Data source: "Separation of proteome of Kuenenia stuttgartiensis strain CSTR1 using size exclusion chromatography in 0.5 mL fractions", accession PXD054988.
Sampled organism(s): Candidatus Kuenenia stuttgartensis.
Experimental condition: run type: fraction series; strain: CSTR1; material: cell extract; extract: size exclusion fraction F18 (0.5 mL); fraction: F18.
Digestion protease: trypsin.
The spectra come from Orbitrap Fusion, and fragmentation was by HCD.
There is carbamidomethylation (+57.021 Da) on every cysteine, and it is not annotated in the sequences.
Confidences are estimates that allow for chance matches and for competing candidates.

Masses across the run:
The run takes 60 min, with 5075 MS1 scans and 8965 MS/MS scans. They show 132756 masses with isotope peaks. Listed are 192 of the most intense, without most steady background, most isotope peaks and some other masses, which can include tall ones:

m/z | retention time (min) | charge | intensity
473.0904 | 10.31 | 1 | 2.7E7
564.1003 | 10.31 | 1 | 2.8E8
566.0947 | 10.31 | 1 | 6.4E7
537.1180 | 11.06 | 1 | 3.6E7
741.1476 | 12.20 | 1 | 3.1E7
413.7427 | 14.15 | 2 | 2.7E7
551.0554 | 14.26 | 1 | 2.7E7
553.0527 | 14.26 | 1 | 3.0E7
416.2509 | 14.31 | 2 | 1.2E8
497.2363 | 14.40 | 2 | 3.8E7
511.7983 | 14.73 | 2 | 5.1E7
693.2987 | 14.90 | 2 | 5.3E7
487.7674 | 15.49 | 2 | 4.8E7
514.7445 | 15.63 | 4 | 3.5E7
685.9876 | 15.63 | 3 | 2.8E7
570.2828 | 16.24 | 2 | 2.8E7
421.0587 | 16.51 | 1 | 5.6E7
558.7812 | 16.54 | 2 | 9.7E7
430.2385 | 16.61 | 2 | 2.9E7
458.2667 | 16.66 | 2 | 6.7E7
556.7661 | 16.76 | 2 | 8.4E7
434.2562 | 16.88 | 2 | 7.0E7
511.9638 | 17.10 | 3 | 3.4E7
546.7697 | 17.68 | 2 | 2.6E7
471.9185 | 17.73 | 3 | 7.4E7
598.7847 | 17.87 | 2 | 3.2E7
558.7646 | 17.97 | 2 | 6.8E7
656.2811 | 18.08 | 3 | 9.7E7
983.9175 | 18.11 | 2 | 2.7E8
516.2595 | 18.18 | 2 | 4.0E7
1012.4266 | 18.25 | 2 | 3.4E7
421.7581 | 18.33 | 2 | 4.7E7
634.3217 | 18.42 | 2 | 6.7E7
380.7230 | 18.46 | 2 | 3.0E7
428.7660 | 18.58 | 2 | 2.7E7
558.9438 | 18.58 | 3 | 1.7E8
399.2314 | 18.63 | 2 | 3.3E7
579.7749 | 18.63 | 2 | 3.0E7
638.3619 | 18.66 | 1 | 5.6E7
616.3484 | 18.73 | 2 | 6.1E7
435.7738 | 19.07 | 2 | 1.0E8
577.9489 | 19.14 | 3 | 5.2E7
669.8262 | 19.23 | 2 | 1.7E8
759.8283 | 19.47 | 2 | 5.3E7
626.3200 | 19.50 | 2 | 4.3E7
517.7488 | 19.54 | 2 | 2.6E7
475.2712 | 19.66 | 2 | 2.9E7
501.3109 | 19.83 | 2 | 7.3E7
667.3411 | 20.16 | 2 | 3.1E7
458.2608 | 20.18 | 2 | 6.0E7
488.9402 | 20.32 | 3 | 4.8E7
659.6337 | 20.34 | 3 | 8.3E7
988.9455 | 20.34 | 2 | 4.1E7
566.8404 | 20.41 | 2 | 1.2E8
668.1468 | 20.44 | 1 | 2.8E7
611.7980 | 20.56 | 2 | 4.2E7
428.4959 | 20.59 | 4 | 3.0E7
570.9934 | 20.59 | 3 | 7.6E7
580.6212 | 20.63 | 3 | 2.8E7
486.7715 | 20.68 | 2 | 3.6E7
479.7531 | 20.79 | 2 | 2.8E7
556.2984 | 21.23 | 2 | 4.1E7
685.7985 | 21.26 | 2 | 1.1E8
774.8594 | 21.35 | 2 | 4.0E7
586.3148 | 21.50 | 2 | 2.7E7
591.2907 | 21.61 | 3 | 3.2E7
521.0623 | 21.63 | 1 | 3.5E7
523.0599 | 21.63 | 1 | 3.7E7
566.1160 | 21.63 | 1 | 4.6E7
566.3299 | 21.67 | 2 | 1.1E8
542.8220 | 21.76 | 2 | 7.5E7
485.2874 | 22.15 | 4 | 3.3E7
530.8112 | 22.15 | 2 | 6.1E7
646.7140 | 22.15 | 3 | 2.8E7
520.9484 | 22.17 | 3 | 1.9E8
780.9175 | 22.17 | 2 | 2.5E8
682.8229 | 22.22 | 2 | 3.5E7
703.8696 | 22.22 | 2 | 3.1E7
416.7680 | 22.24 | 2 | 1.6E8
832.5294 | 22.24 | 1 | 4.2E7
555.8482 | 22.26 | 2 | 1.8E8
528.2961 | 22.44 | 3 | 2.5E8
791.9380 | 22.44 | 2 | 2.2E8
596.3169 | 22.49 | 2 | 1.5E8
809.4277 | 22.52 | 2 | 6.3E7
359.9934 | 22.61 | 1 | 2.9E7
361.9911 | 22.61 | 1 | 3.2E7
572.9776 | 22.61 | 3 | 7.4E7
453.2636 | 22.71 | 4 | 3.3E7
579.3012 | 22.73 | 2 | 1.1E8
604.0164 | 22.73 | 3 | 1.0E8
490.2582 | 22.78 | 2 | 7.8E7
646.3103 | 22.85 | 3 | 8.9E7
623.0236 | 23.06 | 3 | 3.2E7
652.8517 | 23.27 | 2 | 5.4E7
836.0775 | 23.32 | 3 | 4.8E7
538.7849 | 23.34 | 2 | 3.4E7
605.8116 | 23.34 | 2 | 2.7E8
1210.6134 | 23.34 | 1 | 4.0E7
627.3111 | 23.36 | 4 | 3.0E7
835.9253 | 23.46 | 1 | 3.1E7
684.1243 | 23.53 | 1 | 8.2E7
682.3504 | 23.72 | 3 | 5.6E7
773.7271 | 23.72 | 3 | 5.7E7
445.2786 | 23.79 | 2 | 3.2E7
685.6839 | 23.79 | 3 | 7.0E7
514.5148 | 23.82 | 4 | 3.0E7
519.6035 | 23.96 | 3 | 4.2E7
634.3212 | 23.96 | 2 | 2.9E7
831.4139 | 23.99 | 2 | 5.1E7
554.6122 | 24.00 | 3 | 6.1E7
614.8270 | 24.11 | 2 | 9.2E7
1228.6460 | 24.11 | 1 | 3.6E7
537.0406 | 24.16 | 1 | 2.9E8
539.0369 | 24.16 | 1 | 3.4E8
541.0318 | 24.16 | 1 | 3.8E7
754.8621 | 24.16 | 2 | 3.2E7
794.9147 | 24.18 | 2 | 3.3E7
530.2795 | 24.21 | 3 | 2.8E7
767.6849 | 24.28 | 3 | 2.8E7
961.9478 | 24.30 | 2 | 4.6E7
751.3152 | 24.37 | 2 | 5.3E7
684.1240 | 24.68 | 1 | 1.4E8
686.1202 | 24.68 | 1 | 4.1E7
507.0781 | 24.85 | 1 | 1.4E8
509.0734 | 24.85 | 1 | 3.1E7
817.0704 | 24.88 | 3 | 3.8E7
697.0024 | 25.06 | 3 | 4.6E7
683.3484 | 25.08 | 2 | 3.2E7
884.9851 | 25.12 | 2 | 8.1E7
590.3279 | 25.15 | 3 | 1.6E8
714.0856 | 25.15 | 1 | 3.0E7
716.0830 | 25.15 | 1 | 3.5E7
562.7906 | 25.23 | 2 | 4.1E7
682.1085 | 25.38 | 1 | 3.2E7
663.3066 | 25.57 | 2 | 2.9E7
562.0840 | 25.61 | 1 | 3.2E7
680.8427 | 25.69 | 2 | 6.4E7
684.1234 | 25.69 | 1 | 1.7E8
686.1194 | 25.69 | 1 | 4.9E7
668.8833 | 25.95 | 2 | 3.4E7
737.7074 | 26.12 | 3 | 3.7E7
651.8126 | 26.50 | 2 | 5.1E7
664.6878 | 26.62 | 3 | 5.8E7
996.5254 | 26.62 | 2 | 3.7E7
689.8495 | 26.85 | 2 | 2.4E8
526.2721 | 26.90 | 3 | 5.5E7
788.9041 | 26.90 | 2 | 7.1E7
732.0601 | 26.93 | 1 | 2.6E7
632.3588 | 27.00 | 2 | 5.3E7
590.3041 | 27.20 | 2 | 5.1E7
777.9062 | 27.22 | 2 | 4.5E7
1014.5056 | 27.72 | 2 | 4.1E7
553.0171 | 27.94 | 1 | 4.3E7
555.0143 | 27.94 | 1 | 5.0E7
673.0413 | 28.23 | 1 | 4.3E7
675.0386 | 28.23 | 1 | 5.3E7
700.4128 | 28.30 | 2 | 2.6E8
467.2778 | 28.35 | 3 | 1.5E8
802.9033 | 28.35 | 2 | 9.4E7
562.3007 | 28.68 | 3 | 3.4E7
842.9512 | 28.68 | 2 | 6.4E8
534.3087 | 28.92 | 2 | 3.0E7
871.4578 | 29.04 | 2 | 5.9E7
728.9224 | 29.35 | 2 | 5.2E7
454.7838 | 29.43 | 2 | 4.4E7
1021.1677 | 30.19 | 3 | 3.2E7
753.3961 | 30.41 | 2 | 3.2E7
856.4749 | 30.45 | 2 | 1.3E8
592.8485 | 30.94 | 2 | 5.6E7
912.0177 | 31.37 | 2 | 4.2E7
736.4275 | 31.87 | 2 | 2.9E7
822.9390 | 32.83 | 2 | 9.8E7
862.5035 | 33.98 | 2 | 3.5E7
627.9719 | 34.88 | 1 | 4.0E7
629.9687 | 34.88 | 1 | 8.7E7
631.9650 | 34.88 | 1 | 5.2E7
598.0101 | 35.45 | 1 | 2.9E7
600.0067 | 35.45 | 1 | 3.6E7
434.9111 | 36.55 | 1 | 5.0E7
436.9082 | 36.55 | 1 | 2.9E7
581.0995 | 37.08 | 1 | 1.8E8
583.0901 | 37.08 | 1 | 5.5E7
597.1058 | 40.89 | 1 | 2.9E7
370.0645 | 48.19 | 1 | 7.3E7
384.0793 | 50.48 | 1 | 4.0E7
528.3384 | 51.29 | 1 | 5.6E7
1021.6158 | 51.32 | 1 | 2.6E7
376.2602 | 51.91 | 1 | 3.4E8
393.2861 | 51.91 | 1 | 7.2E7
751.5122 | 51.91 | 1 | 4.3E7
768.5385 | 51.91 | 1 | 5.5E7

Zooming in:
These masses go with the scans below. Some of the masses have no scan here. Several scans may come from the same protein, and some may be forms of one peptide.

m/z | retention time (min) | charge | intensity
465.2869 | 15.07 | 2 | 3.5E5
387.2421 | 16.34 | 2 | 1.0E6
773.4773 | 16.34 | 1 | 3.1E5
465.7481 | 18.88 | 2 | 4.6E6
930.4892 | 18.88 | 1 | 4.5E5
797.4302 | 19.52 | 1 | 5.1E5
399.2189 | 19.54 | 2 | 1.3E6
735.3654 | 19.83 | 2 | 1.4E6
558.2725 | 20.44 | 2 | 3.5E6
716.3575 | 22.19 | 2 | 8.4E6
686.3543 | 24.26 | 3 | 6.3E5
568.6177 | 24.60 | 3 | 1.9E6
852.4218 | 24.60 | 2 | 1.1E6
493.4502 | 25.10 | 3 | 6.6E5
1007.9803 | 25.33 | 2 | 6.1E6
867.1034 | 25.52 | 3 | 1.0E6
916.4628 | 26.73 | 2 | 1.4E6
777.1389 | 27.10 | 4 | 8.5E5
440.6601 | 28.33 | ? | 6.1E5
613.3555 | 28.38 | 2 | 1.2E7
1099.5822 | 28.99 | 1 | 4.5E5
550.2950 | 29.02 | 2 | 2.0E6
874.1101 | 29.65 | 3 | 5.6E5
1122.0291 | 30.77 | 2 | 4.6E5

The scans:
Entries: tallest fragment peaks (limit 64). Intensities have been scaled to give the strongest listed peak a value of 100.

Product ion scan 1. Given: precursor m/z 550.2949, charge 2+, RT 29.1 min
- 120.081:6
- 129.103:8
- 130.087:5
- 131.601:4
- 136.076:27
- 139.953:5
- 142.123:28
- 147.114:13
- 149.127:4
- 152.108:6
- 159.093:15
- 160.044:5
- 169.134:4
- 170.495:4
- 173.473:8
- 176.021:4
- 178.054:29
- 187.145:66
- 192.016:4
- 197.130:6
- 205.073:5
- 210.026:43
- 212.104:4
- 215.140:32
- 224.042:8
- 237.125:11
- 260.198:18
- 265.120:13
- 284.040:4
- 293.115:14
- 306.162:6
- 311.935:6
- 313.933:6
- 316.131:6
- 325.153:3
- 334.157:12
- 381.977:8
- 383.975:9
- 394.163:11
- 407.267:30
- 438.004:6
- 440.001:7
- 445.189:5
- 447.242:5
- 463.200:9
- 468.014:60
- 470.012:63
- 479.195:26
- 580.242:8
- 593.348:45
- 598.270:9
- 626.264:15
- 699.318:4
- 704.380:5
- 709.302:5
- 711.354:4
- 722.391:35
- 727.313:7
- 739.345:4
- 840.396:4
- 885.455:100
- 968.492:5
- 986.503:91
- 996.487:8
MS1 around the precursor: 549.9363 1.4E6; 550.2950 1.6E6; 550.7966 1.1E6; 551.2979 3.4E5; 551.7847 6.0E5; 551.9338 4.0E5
First choice: ITYEWFLK
Reliability: 0.99
Runners-up: none
Fragment annotation: y1 147.114; y2 260.198; y3 407.267; y4 593.348; y5 722.391; y6 885.455; y7 986.503; b2 215.140; b6 840.396; y1-18 129.103; y1-17 130.087; y5-18 704.380; y7-18 968.492; b2-18 197.130; a2 187.145; internal TY-28 237.125; internal TY 265.120; internal YE 293.115; internal WF-28 306.162; internal EW 316.131; internal WF 334.157; internal TYE 394.163; internal EWF-18 445.189; internal WFL 447.242; internal EWF 463.200; internal YEW 479.195; internal TYEW 580.242; internal YEWF 626.264; immonium F 120.081; immonium Y 136.076; immonium W 159.093

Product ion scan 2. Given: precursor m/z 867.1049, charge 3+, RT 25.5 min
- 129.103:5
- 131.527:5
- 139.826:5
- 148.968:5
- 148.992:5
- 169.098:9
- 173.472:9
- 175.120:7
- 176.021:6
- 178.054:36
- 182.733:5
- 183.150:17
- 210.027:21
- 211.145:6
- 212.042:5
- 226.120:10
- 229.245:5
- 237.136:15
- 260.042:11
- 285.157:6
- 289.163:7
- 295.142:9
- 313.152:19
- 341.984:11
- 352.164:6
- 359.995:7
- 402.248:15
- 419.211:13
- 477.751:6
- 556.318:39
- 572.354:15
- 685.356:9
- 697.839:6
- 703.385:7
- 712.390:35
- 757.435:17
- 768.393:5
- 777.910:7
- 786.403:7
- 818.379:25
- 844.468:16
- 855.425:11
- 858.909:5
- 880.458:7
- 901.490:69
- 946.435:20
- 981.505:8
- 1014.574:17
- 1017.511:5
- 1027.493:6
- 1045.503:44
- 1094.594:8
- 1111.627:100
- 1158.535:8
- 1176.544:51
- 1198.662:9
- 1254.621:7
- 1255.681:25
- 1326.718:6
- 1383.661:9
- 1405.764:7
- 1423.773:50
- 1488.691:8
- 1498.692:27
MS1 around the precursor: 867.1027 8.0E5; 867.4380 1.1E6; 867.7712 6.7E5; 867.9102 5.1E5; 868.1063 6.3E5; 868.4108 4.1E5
First choice: KLEDAGATCVMPAGSPIGSGQGILNR
Reliability: 0.99
Runners-up: none
Fragment annotation: y1 175.120; y2 289.163; y3 402.248; y5 572.354; y7 757.435; y8 844.468; y9 901.490; y10 1014.574; y11 1111.627; y11^2 556.318; y12 1198.662; y13 1255.681; y14 1326.718; y15 1423.773; y15^2 712.390; y16^2 777.910; b7 685.356; b8 786.403; b9 946.435; b10 1045.503; b11 1176.544; b15 1488.691; y11-17 1094.594; y15-18 1405.764; y15-18^2 703.385; b8-18 768.393; b10-18 1027.493; b11-18 1158.535; a10 1017.511; internal PA 169.098; internal PI-28 183.150; internal PI 211.145; internal PAG 226.120; internal PAGS 313.152

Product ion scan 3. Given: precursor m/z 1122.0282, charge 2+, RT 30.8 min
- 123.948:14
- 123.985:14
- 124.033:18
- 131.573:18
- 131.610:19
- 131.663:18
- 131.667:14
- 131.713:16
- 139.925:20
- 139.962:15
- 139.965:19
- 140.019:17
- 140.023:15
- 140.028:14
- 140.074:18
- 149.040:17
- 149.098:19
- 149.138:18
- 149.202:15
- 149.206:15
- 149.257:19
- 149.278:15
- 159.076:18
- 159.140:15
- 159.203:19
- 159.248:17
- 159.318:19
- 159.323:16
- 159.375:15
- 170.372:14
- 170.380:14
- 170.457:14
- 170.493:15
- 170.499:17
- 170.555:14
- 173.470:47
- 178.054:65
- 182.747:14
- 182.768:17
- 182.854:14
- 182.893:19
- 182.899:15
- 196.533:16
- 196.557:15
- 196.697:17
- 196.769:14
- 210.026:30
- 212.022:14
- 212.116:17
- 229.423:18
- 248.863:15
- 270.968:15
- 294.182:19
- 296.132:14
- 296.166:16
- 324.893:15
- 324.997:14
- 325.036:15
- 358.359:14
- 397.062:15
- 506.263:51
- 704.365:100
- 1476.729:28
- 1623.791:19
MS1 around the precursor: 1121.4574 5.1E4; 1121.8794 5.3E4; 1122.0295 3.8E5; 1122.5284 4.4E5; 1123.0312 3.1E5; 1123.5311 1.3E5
First choice: INDNYFSEDLNTLPTPDFK
Reliability: 0.90
Runners-up: none
Fragment annotation: y2 294.182; y4 506.263; y6 704.365; y13 1476.729; y14 1623.791

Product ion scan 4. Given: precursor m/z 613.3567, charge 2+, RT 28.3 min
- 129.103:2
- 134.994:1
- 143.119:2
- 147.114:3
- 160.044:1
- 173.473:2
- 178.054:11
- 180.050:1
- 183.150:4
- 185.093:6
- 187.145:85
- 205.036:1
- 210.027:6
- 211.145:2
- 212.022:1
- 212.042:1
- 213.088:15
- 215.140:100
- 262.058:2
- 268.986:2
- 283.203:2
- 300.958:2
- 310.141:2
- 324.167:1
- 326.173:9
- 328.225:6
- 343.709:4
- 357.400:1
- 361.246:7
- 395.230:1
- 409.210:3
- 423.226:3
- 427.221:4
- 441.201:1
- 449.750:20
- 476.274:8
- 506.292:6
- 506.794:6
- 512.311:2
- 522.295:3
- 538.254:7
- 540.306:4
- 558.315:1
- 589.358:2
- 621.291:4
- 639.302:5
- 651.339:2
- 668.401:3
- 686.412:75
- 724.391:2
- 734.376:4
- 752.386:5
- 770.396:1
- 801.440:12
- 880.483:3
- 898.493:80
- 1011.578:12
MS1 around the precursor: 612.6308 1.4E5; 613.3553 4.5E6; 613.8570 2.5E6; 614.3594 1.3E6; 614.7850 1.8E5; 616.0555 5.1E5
First choice: TLLPDPIDTLK
Reliability: 0.99
Runners-up: none
Fragment annotation: y1 147.114; y3 361.246; y4 476.274; y5 589.358; y6 686.412; y6^2 343.709; y7 801.440; y8 898.493; y8^2 449.750; y9 1011.578; y9^2 506.292; b2 215.140; b3 328.225; b5 540.306; y1-18 129.103; y6-18 668.401; y8-18 880.483; b5-18 522.295; a2 187.145; a5 512.311; internal LP-28 183.150; internal PD-28 185.093; internal LP 211.145; internal PD 213.088; internal PDP 310.141; internal LPD 326.173; internal LPDP 423.226; internal PIDT 427.221; internal DPID 441.201; internal PDPID 538.254; internal PDPIDT 639.302; y9^2 M+1 506.794

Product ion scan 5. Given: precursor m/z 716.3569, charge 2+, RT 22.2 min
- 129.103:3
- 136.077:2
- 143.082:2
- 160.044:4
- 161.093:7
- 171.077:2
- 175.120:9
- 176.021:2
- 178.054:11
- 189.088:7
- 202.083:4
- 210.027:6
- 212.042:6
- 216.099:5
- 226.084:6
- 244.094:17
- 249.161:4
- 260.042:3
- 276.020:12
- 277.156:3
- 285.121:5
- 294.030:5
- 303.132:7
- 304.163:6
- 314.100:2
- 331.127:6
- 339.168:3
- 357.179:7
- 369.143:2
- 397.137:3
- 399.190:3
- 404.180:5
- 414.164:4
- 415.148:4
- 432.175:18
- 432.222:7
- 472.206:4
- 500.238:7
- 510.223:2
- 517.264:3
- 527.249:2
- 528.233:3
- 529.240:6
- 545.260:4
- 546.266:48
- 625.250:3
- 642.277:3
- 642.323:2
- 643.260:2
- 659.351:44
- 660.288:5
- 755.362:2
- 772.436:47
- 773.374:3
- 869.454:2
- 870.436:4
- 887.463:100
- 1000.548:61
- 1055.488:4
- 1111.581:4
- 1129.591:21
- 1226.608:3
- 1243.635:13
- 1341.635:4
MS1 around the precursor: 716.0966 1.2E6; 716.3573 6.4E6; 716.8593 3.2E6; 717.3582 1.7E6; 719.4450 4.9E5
First choice: TSNELDLINQER
Reliability: 0.99
Runners-up: none
Fragment annotation: y1 175.120; y2 304.163; y3 432.222; y4 546.266; y5 659.351; y6 772.436; y7 887.463; y8 1000.548; y9 1129.591; y10 1243.635; b2 189.088; b3 303.132; b4 432.175; b5 545.260; b6 660.288; b7 773.374; y4-17 529.240; y5-17 642.323; y7-18 869.454; y7-17 870.436; y9-18 1111.581; y10-17 1226.608; b2-18 171.077; b3-18 285.121; b4-18 414.164; b4-17 415.148; b5-18 527.249; b5-17 528.233; b6-18 642.277; b6-17 643.260; b7-18 755.362; a2 161.093; a4 404.180; a5 517.264; internal SN 202.083; internal NE-28 216.099; internal NE-18 226.084; internal NE 244.094; internal SNE 331.127; internal NEL-18 339.168; internal NEL 357.179; internal NELD 472.206

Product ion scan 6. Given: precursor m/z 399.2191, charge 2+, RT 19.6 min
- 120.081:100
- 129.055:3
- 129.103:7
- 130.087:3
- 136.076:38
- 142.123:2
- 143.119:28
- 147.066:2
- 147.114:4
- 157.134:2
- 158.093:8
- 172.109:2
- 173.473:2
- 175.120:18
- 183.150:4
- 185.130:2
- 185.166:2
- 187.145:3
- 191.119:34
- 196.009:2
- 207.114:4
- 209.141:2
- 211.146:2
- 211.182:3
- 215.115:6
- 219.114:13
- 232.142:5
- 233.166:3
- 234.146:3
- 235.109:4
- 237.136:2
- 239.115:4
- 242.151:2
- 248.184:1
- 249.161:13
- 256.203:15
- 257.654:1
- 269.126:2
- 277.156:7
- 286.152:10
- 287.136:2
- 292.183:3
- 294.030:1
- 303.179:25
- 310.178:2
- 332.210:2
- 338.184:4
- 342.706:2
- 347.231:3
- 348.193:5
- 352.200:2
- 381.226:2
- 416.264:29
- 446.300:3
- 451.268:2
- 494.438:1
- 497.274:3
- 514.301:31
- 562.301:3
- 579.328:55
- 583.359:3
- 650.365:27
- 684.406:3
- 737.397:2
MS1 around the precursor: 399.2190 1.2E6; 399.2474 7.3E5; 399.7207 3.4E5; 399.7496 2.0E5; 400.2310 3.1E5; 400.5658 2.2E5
First choice: FAYLAGR
Reliability: 0.99
Runners-up: none
Fragment annotation: y1 175.120; y2 232.142; y3 303.179; y4 416.264; y5 579.328; y6 650.365; b2 219.114; y1-17 158.093; y2-17 215.115; y3-17 286.152; y5-17 562.301; a2 191.119; internal LA-28 157.134; internal LA 185.130; internal AY-28 207.114; internal AY 235.109; internal LAG 242.151; internal YL-28 249.161; internal YL 277.156; internal AYL 348.193; immonium F 120.081; immonium Y 136.076

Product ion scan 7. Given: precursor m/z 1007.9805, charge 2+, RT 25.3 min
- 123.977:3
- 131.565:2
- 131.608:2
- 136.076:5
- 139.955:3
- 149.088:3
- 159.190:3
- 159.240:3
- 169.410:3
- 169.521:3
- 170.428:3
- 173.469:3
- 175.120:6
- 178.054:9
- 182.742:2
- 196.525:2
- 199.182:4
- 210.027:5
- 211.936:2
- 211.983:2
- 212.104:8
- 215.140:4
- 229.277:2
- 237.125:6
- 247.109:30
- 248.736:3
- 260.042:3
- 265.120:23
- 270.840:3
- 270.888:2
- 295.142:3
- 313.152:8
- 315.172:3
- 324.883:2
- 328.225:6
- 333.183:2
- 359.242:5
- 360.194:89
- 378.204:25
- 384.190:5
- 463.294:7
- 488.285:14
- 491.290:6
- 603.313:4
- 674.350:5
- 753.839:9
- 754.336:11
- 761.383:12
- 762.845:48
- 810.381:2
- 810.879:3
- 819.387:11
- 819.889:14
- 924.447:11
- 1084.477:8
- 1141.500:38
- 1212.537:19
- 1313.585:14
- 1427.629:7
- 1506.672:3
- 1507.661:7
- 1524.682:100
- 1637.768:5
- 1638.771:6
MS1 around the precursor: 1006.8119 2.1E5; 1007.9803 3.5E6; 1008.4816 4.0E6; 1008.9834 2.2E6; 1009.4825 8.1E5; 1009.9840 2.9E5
First choice: YTILPNTAGCYSADEAIR
Reliability: 0.99
Runners-up: none
Fragment annotation: y1 175.120; y3 359.242; y4 488.285; y5 603.313; y6 674.350; y7 761.383; y8 924.447; y9 1084.477; y10 1141.500; y11 1212.537; y12 1313.585; y13 1427.629; y14 1524.682; y14^2 762.845; y15 1637.768; y15^2 819.387; b2 265.120; b3 378.204; b4 491.290; y14-18 1506.672; y14-17 1507.661; y14-18^2 753.839; y14-17^2 754.336; y15-18^2 810.381; y15-17^2 810.879; b2-18 247.109; b3-18 360.194; a2 237.125; a4 463.294; internal PN 212.104; internal TI 215.140; internal PNT-18 295.142; internal PNT 313.152; internal TIL 328.225; internal PNTA 384.190; immonium Y 136.076; y15^2 M+1 819.889; y15 M+1 1638.771

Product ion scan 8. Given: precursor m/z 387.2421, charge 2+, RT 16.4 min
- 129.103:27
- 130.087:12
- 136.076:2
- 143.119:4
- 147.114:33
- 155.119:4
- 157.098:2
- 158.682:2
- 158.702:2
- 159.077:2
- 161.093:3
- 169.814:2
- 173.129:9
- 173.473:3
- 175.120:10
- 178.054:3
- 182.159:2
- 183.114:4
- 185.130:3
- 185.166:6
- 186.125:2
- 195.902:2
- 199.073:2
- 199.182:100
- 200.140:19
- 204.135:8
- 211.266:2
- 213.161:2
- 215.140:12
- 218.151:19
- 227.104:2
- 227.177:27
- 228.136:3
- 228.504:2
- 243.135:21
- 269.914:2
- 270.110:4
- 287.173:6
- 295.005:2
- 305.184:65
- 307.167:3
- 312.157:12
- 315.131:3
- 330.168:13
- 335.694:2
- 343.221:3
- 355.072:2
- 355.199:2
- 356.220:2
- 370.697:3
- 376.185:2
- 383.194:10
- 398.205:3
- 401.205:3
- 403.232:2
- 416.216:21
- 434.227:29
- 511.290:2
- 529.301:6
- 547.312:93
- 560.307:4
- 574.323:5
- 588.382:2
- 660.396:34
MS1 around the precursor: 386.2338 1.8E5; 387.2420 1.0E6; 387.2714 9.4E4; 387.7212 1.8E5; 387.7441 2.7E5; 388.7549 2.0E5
First choice: IILESAK
Reliability: 0.98
Runners-up: none
Fragment annotation: y1 147.114; y2 218.151; y3 305.184; y4 434.227; y5 547.312; y6 660.396; b2 227.177; y1-18 129.103; y1-17 130.087; y2-18 200.140; y3-18 287.173; y4-18 416.216; y5-18 529.301; a2 199.182; internal SA 159.077; internal LE-28 215.140; internal LE 243.135; internal LES-18 312.157; internal LES 330.168; internal ILE 356.220; internal LESA 401.205

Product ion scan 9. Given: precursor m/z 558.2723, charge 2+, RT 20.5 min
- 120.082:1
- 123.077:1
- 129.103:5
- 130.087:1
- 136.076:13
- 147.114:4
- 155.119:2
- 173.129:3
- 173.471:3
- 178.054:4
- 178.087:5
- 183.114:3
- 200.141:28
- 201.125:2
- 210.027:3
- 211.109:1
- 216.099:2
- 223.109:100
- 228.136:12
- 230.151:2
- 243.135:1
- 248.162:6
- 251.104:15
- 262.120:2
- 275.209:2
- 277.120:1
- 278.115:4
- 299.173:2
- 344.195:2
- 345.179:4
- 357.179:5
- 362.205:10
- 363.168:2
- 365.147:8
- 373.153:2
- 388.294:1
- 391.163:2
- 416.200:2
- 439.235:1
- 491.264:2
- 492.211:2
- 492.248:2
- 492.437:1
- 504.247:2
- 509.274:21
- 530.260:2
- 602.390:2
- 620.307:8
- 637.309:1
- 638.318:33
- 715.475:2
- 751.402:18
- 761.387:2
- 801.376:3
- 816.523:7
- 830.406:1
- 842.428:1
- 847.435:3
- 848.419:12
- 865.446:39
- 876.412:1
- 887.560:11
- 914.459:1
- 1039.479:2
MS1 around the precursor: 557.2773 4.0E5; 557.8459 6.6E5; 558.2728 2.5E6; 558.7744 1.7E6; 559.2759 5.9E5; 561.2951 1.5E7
First choice: SYNIEFNTK
Reliability: 0.99
Runners-up: none
Fragment annotation: y1 147.114; y2 248.162; y3 362.205; y4 509.274; y5 638.318; y6 751.402; y7 865.446; b2 251.104; b3 365.147; y1-18 129.103; y1-17 130.087; y2-18 230.151; y3-18 344.195; y3-17 345.179; y4-18 491.264; y4-17 492.248; y5-18 620.307; y7-18 847.435; y7-17 848.419; a2 223.109; internal NT 216.099; internal IE 243.135; internal FN 262.120; internal EF 277.120; internal YN 278.115; internal NIE 357.179; internal FNT 363.168; internal EFN-18 373.153; internal EFN 391.163; internal EFNT 492.211; internal NIEF 504.247; immonium F 120.082; immonium Y 136.076
Another precursor seems to contribute: NLATIDVLKK, 2+, precursor 557.85. Ions: b2 228.136; y2 275.209; b3 299.173; y3 388.294; y5 602.390; y6 715.475; y7 816.523; y8 887.560

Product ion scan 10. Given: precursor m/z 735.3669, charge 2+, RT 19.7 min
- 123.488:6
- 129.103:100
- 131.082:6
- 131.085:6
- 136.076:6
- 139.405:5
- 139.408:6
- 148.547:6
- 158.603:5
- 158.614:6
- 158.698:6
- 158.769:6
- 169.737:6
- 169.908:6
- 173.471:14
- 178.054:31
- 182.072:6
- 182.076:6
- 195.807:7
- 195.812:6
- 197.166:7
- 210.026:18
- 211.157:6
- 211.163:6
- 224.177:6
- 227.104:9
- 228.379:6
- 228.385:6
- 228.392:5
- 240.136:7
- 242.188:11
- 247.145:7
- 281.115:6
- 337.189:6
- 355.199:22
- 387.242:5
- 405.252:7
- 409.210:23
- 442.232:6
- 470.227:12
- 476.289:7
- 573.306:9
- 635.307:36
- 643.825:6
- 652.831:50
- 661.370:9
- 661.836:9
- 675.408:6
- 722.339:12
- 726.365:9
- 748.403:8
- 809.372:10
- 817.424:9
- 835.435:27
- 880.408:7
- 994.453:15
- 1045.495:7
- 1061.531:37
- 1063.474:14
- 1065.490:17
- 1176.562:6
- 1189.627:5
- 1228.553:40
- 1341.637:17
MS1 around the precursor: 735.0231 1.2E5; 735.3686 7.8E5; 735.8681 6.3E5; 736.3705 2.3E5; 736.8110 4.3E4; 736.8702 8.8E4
First choice: KLYANASSPEKDF
Reliability: 0.99
Runners-up: none
Fragment annotation: y2 281.115; y3 409.210; y5 635.307; y6 722.339; y7 809.372; y8 880.408; y9 994.453; y10 1065.490; y11 1228.553; y12 1341.637; b2 242.188; b3 405.252; b4 476.289; b6 661.370; b7 748.403; b8 835.435; b10 1061.531; b11 1189.627; b12^2 652.831; b2-18 224.177; b3-18 387.242; b5-17 573.306; b8-18 817.424; b12-18^2 643.825; parent-18^2 726.365; internal PE 227.104; internal PEK-18 337.189; internal PEK 355.199; internal SPEK 442.232; internal PEKD 470.227; immonium Y 136.076

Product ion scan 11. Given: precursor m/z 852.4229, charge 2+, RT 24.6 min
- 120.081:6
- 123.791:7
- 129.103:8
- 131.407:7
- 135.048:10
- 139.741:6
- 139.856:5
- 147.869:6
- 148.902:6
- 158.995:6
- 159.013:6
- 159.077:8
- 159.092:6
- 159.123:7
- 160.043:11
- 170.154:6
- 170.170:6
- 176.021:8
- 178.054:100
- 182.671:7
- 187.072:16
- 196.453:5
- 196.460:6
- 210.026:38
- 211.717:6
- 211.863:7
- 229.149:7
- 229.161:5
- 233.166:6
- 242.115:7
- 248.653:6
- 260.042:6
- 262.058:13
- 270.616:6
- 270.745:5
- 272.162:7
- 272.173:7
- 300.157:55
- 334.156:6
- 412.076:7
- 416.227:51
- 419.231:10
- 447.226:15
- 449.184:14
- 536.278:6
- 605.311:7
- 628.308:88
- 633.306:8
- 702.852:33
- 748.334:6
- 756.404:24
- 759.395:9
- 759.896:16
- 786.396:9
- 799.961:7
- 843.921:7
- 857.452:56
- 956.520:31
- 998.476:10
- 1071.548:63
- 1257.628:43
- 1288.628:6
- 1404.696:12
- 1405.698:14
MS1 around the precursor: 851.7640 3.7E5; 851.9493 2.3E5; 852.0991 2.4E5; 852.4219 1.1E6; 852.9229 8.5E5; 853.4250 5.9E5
First choice: GEIFWDVTKPDGSPR
Reliability: 0.99
Runners-up: none
Fragment annotation: y2 272.173; y4 416.227; y6 628.308; y7 756.404; y8 857.452; y9 956.520; y10 1071.548; y10^2 536.278; y11 1257.628; y12 1404.696; y12^2 702.852; y13^2 759.395; b2 187.072; b3 300.157; b4 447.226; b5 633.306; b6 748.334; b11 1288.628; a2 159.077; a3 272.162; a4 419.231; a5 605.311; parent-17^2 843.921; internal GSP 242.115; internal FW 334.156; internal FWD 449.184; immonium F 120.081; immonium W 159.092; y13^2 M+1 759.896; y12 M+1 1405.698

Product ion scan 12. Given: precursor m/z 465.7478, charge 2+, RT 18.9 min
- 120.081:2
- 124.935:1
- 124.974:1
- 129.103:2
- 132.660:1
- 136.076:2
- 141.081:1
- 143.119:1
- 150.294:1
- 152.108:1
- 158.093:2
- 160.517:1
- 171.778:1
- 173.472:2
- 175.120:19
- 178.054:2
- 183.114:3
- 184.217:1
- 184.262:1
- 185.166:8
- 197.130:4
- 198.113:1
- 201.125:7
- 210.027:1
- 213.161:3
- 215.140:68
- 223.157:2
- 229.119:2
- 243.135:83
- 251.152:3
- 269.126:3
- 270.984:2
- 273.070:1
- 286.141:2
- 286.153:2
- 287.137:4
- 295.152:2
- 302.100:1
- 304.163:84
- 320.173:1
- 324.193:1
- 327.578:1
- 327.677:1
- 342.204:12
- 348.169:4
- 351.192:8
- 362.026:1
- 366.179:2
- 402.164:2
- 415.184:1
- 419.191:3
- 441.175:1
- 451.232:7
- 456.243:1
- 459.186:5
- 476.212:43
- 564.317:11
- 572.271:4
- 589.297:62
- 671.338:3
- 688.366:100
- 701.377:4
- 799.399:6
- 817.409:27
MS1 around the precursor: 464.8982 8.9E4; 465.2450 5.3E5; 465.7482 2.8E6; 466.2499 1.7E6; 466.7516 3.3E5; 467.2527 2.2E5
First choice: LEVLGDER
Reliability: 0.99
Runners-up: none
Fragment annotation: y1 175.120; y2 304.163; y3 419.191; y4 476.212; y5 589.297; y5^2 295.152; y6 688.366; y7 817.409; b2 243.135; b3 342.204; y1-17 158.093; y2-18 286.153; y2-17 287.137; y3-17 402.164; y4-17 459.186; y5-17 572.271; y6-17 671.338; y7-18 799.399; b3-18 324.193; a2 215.140; internal VL-28 185.166; internal EV-28 201.125; internal VL 213.161; internal EV 229.119; internal LGD 286.141; internal GDE 302.100; internal LGDE 415.184

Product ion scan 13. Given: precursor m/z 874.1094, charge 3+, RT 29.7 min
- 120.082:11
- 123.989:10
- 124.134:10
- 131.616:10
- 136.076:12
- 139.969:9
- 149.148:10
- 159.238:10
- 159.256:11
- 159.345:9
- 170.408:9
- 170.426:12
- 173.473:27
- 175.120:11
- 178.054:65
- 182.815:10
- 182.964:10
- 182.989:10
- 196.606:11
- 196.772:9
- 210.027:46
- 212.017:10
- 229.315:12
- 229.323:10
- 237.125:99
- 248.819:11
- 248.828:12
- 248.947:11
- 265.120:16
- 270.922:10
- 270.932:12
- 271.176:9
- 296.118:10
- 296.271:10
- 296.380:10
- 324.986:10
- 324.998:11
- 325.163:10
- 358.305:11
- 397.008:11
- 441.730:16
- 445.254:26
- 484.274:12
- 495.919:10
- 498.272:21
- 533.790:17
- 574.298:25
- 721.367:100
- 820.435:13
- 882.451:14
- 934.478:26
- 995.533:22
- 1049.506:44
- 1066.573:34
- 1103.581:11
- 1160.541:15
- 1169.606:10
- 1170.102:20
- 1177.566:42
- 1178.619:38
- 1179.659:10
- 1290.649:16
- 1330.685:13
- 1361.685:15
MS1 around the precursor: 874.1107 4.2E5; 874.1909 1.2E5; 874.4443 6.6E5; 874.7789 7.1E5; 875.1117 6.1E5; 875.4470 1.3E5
First choice: TYPATFLHTNIAIQDNVFEAAQR
Reliability: 0.99
Runners-up: none
Fragment annotation: y1 175.120; y4 445.254; y5 574.298; y6 721.367; y7 820.435; y8 934.478; y9 1049.506; y10 1177.566; y11 1290.649; y12 1361.685; y21^2 1178.619; b2 265.120; b12 1330.685; y10-17 1160.541; y21-18^2 1169.606; y21-17^2 1170.102; a2 237.125; immonium F 120.082; immonium Y 136.076

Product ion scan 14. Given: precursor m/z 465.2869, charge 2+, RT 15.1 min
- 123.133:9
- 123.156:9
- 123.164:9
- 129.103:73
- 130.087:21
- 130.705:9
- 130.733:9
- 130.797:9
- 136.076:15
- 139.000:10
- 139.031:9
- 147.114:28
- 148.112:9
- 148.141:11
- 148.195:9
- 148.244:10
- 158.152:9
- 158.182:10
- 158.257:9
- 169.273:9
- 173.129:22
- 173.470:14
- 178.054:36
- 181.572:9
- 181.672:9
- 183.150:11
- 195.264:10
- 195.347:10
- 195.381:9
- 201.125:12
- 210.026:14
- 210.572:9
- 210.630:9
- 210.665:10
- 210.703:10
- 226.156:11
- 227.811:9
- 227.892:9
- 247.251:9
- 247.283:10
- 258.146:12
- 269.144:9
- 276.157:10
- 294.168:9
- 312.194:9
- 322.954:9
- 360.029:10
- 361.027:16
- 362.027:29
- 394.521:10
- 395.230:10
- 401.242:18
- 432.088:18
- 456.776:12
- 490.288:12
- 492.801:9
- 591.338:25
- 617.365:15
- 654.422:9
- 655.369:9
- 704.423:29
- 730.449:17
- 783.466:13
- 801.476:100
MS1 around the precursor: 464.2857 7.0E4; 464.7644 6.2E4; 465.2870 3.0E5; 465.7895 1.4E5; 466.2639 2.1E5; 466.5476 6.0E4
First choice: KPLTTLEK
Reliability: 0.99
Runners-up: none
Fragment annotation: y1 147.114; y2 276.157; y4 490.288; y5 591.338; y6 704.423; y7 801.476; y7^2 401.242; b2 226.156; b6 654.422; b7 783.466; y1-18 129.103; y1-17 130.087; y2-18 258.146; parent-17^2 456.776; internal PLT 312.194; internal PLTTLE 655.369

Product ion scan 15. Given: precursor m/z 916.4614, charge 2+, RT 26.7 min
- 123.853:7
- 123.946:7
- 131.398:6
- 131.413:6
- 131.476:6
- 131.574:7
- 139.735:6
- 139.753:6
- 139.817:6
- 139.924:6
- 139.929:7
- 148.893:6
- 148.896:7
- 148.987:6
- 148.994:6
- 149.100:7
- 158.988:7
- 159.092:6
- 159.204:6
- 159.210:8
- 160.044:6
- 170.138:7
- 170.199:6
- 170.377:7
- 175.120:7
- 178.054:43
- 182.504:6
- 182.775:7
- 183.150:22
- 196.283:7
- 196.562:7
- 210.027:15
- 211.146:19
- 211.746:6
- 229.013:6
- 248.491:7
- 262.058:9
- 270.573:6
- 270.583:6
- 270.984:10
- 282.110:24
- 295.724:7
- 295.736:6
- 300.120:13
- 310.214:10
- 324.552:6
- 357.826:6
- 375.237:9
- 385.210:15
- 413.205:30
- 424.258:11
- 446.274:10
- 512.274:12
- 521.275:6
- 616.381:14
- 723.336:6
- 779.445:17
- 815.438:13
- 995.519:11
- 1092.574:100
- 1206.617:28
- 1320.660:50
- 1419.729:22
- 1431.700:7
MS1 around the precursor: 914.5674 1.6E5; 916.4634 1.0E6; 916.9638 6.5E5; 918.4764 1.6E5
First choice: DSPIVNNPSEYGLASIR
Reliability: 0.99
Runners-up: none
Fragment annotation: y1 175.120; y3 375.237; y4 446.274; y6 616.381; y7 779.445; y9 995.519; y10 1092.574; y11 1206.617; y12 1320.660; y13 1419.729; y15^2 815.438; b3 300.120; b4 413.205; b5 512.274; b3-18 282.110; b7-17 723.336; a4 385.210; internal PI-28 183.150; internal PI 211.146; internal PIV 310.214; internal PIVN 424.258

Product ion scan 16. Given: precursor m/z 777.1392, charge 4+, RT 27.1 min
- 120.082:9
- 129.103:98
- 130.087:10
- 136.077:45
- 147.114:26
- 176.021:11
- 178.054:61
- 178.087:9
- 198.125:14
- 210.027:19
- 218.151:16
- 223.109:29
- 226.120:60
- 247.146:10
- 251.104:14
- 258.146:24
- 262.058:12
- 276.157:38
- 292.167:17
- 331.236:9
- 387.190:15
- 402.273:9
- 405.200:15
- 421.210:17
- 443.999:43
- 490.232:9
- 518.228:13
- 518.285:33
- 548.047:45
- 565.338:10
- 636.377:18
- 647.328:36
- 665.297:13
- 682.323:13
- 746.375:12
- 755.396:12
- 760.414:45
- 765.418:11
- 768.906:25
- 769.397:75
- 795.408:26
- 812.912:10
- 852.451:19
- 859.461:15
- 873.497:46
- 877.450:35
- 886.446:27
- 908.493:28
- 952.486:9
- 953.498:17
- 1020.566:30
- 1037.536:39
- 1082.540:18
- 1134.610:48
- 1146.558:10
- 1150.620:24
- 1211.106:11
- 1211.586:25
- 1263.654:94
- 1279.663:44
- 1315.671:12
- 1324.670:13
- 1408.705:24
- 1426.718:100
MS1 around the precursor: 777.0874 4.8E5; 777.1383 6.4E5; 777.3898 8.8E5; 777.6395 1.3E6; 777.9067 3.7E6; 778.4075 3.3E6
First choice: YSPQPIKEDYLFDGKIEETSEAYAIAK
Reliability: 0.99
Runners-up: none
Fragment annotation: y1 147.114; y2 218.151; y3 331.236; y4 402.273; y5 565.338; y6 636.377; y7 765.418; y8 852.451; y9 953.498; y10 1082.540; y11 1211.586; y12 1324.670; y14^2 755.396; y15^2 812.912; y16^2 886.446; y20^2 1146.558; y23^2 1315.671; y23^3 877.450; y25^3 952.486; b2 251.104; y1-18 129.103; y1-17 130.087; a2 223.109; internal PIKEDY 746.375; immonium F 120.082; immonium Y 136.077
Another precursor seems to contribute: KYENFIIELEEK, 2+, precursor 777.91. Ions: y2 276.157; b2 292.167; y3 405.200; b3 421.210; y4 518.285; y5 647.328; b5 682.323; y6 760.414; b6 795.408; y7 873.497; b7 908.493; y8 1020.566; b8 1037.536; y9 1134.610; b9 1150.620; y10 1263.654; b10 1279.663; b11 1408.705; y11 1426.718

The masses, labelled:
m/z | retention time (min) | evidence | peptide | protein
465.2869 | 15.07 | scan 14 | KPLTTLEK | fcl
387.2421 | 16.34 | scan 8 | IILESAK | thiG
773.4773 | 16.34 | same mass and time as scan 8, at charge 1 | IILESAK | thiG
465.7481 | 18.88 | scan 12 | LEVLGDER | thiG
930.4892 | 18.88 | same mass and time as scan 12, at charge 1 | LEVLGDER | thiG
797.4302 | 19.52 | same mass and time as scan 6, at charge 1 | FAYLAGR | thiG
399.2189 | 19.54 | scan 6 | FAYLAGR | thiG
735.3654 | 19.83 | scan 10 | KLYANASSPEKDF | thiG
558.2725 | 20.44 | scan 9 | SYNIEFNTK | fcl
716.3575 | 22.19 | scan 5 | TSNELDLINQER | fcl
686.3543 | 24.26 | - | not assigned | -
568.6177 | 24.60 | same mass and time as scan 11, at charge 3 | GEIFWDVTKPDGSPR | fcl
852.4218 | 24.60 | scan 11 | GEIFWDVTKPDGSPR | fcl
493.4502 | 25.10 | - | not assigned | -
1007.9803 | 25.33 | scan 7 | YTILPNTAGCYSADEAIR | thiG
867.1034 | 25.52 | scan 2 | KLEDAGATCVMPAGSPIGSGQGILNR | thiG
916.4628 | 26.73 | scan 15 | DSPIVNNPSEYGLASIR | Uncharacterized protein (Q1Q1C1)
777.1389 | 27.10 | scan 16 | YSPQPIKEDYLFDGKIEETSEAYAIAK | fcl
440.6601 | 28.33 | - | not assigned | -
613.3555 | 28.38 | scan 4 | TLLPDPIDTLK | thiG
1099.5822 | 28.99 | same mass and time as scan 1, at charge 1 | ITYEWFLK | fcl
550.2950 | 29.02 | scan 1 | ITYEWFLK | fcl
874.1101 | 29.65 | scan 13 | TYPATFLHTNIAIQDNVFEAAQR | fcl
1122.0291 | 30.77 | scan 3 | INDNYFSEDLNTLPTPDFK | Uncharacterized protein (Q1Q1C1)

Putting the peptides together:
- Scans 1, 5, 9, 11, 13, 14 and 16: 7 peptides of GDP-L-fucose synthase (fcl, A0A6G7GXR4, Kuenenia stuttgartiensis). These scans cover residues 36-47, 75-97, 115-141, 150-158, 263-277, 291-298 and 302-309 of its 314 residues.
- Scans 2, 4, 6, 7, 8, 10 and 12: 7 peptides of Thiazole synthase (thiG, A0A6G7GXW0, Kuenenia stuttgartiensis). These scans cover residues 84-101, 117-135, 160-185, 190-196, 250-256 and 260-272 of its 272 residues.
- Scans 3 and 15: 2 peptides of Uncharacterized protein (miaB_2, Q1Q1C1, Kuenenia stuttgartiensis). These scans cover residues 283-301 and 502-518 of its 587 residues.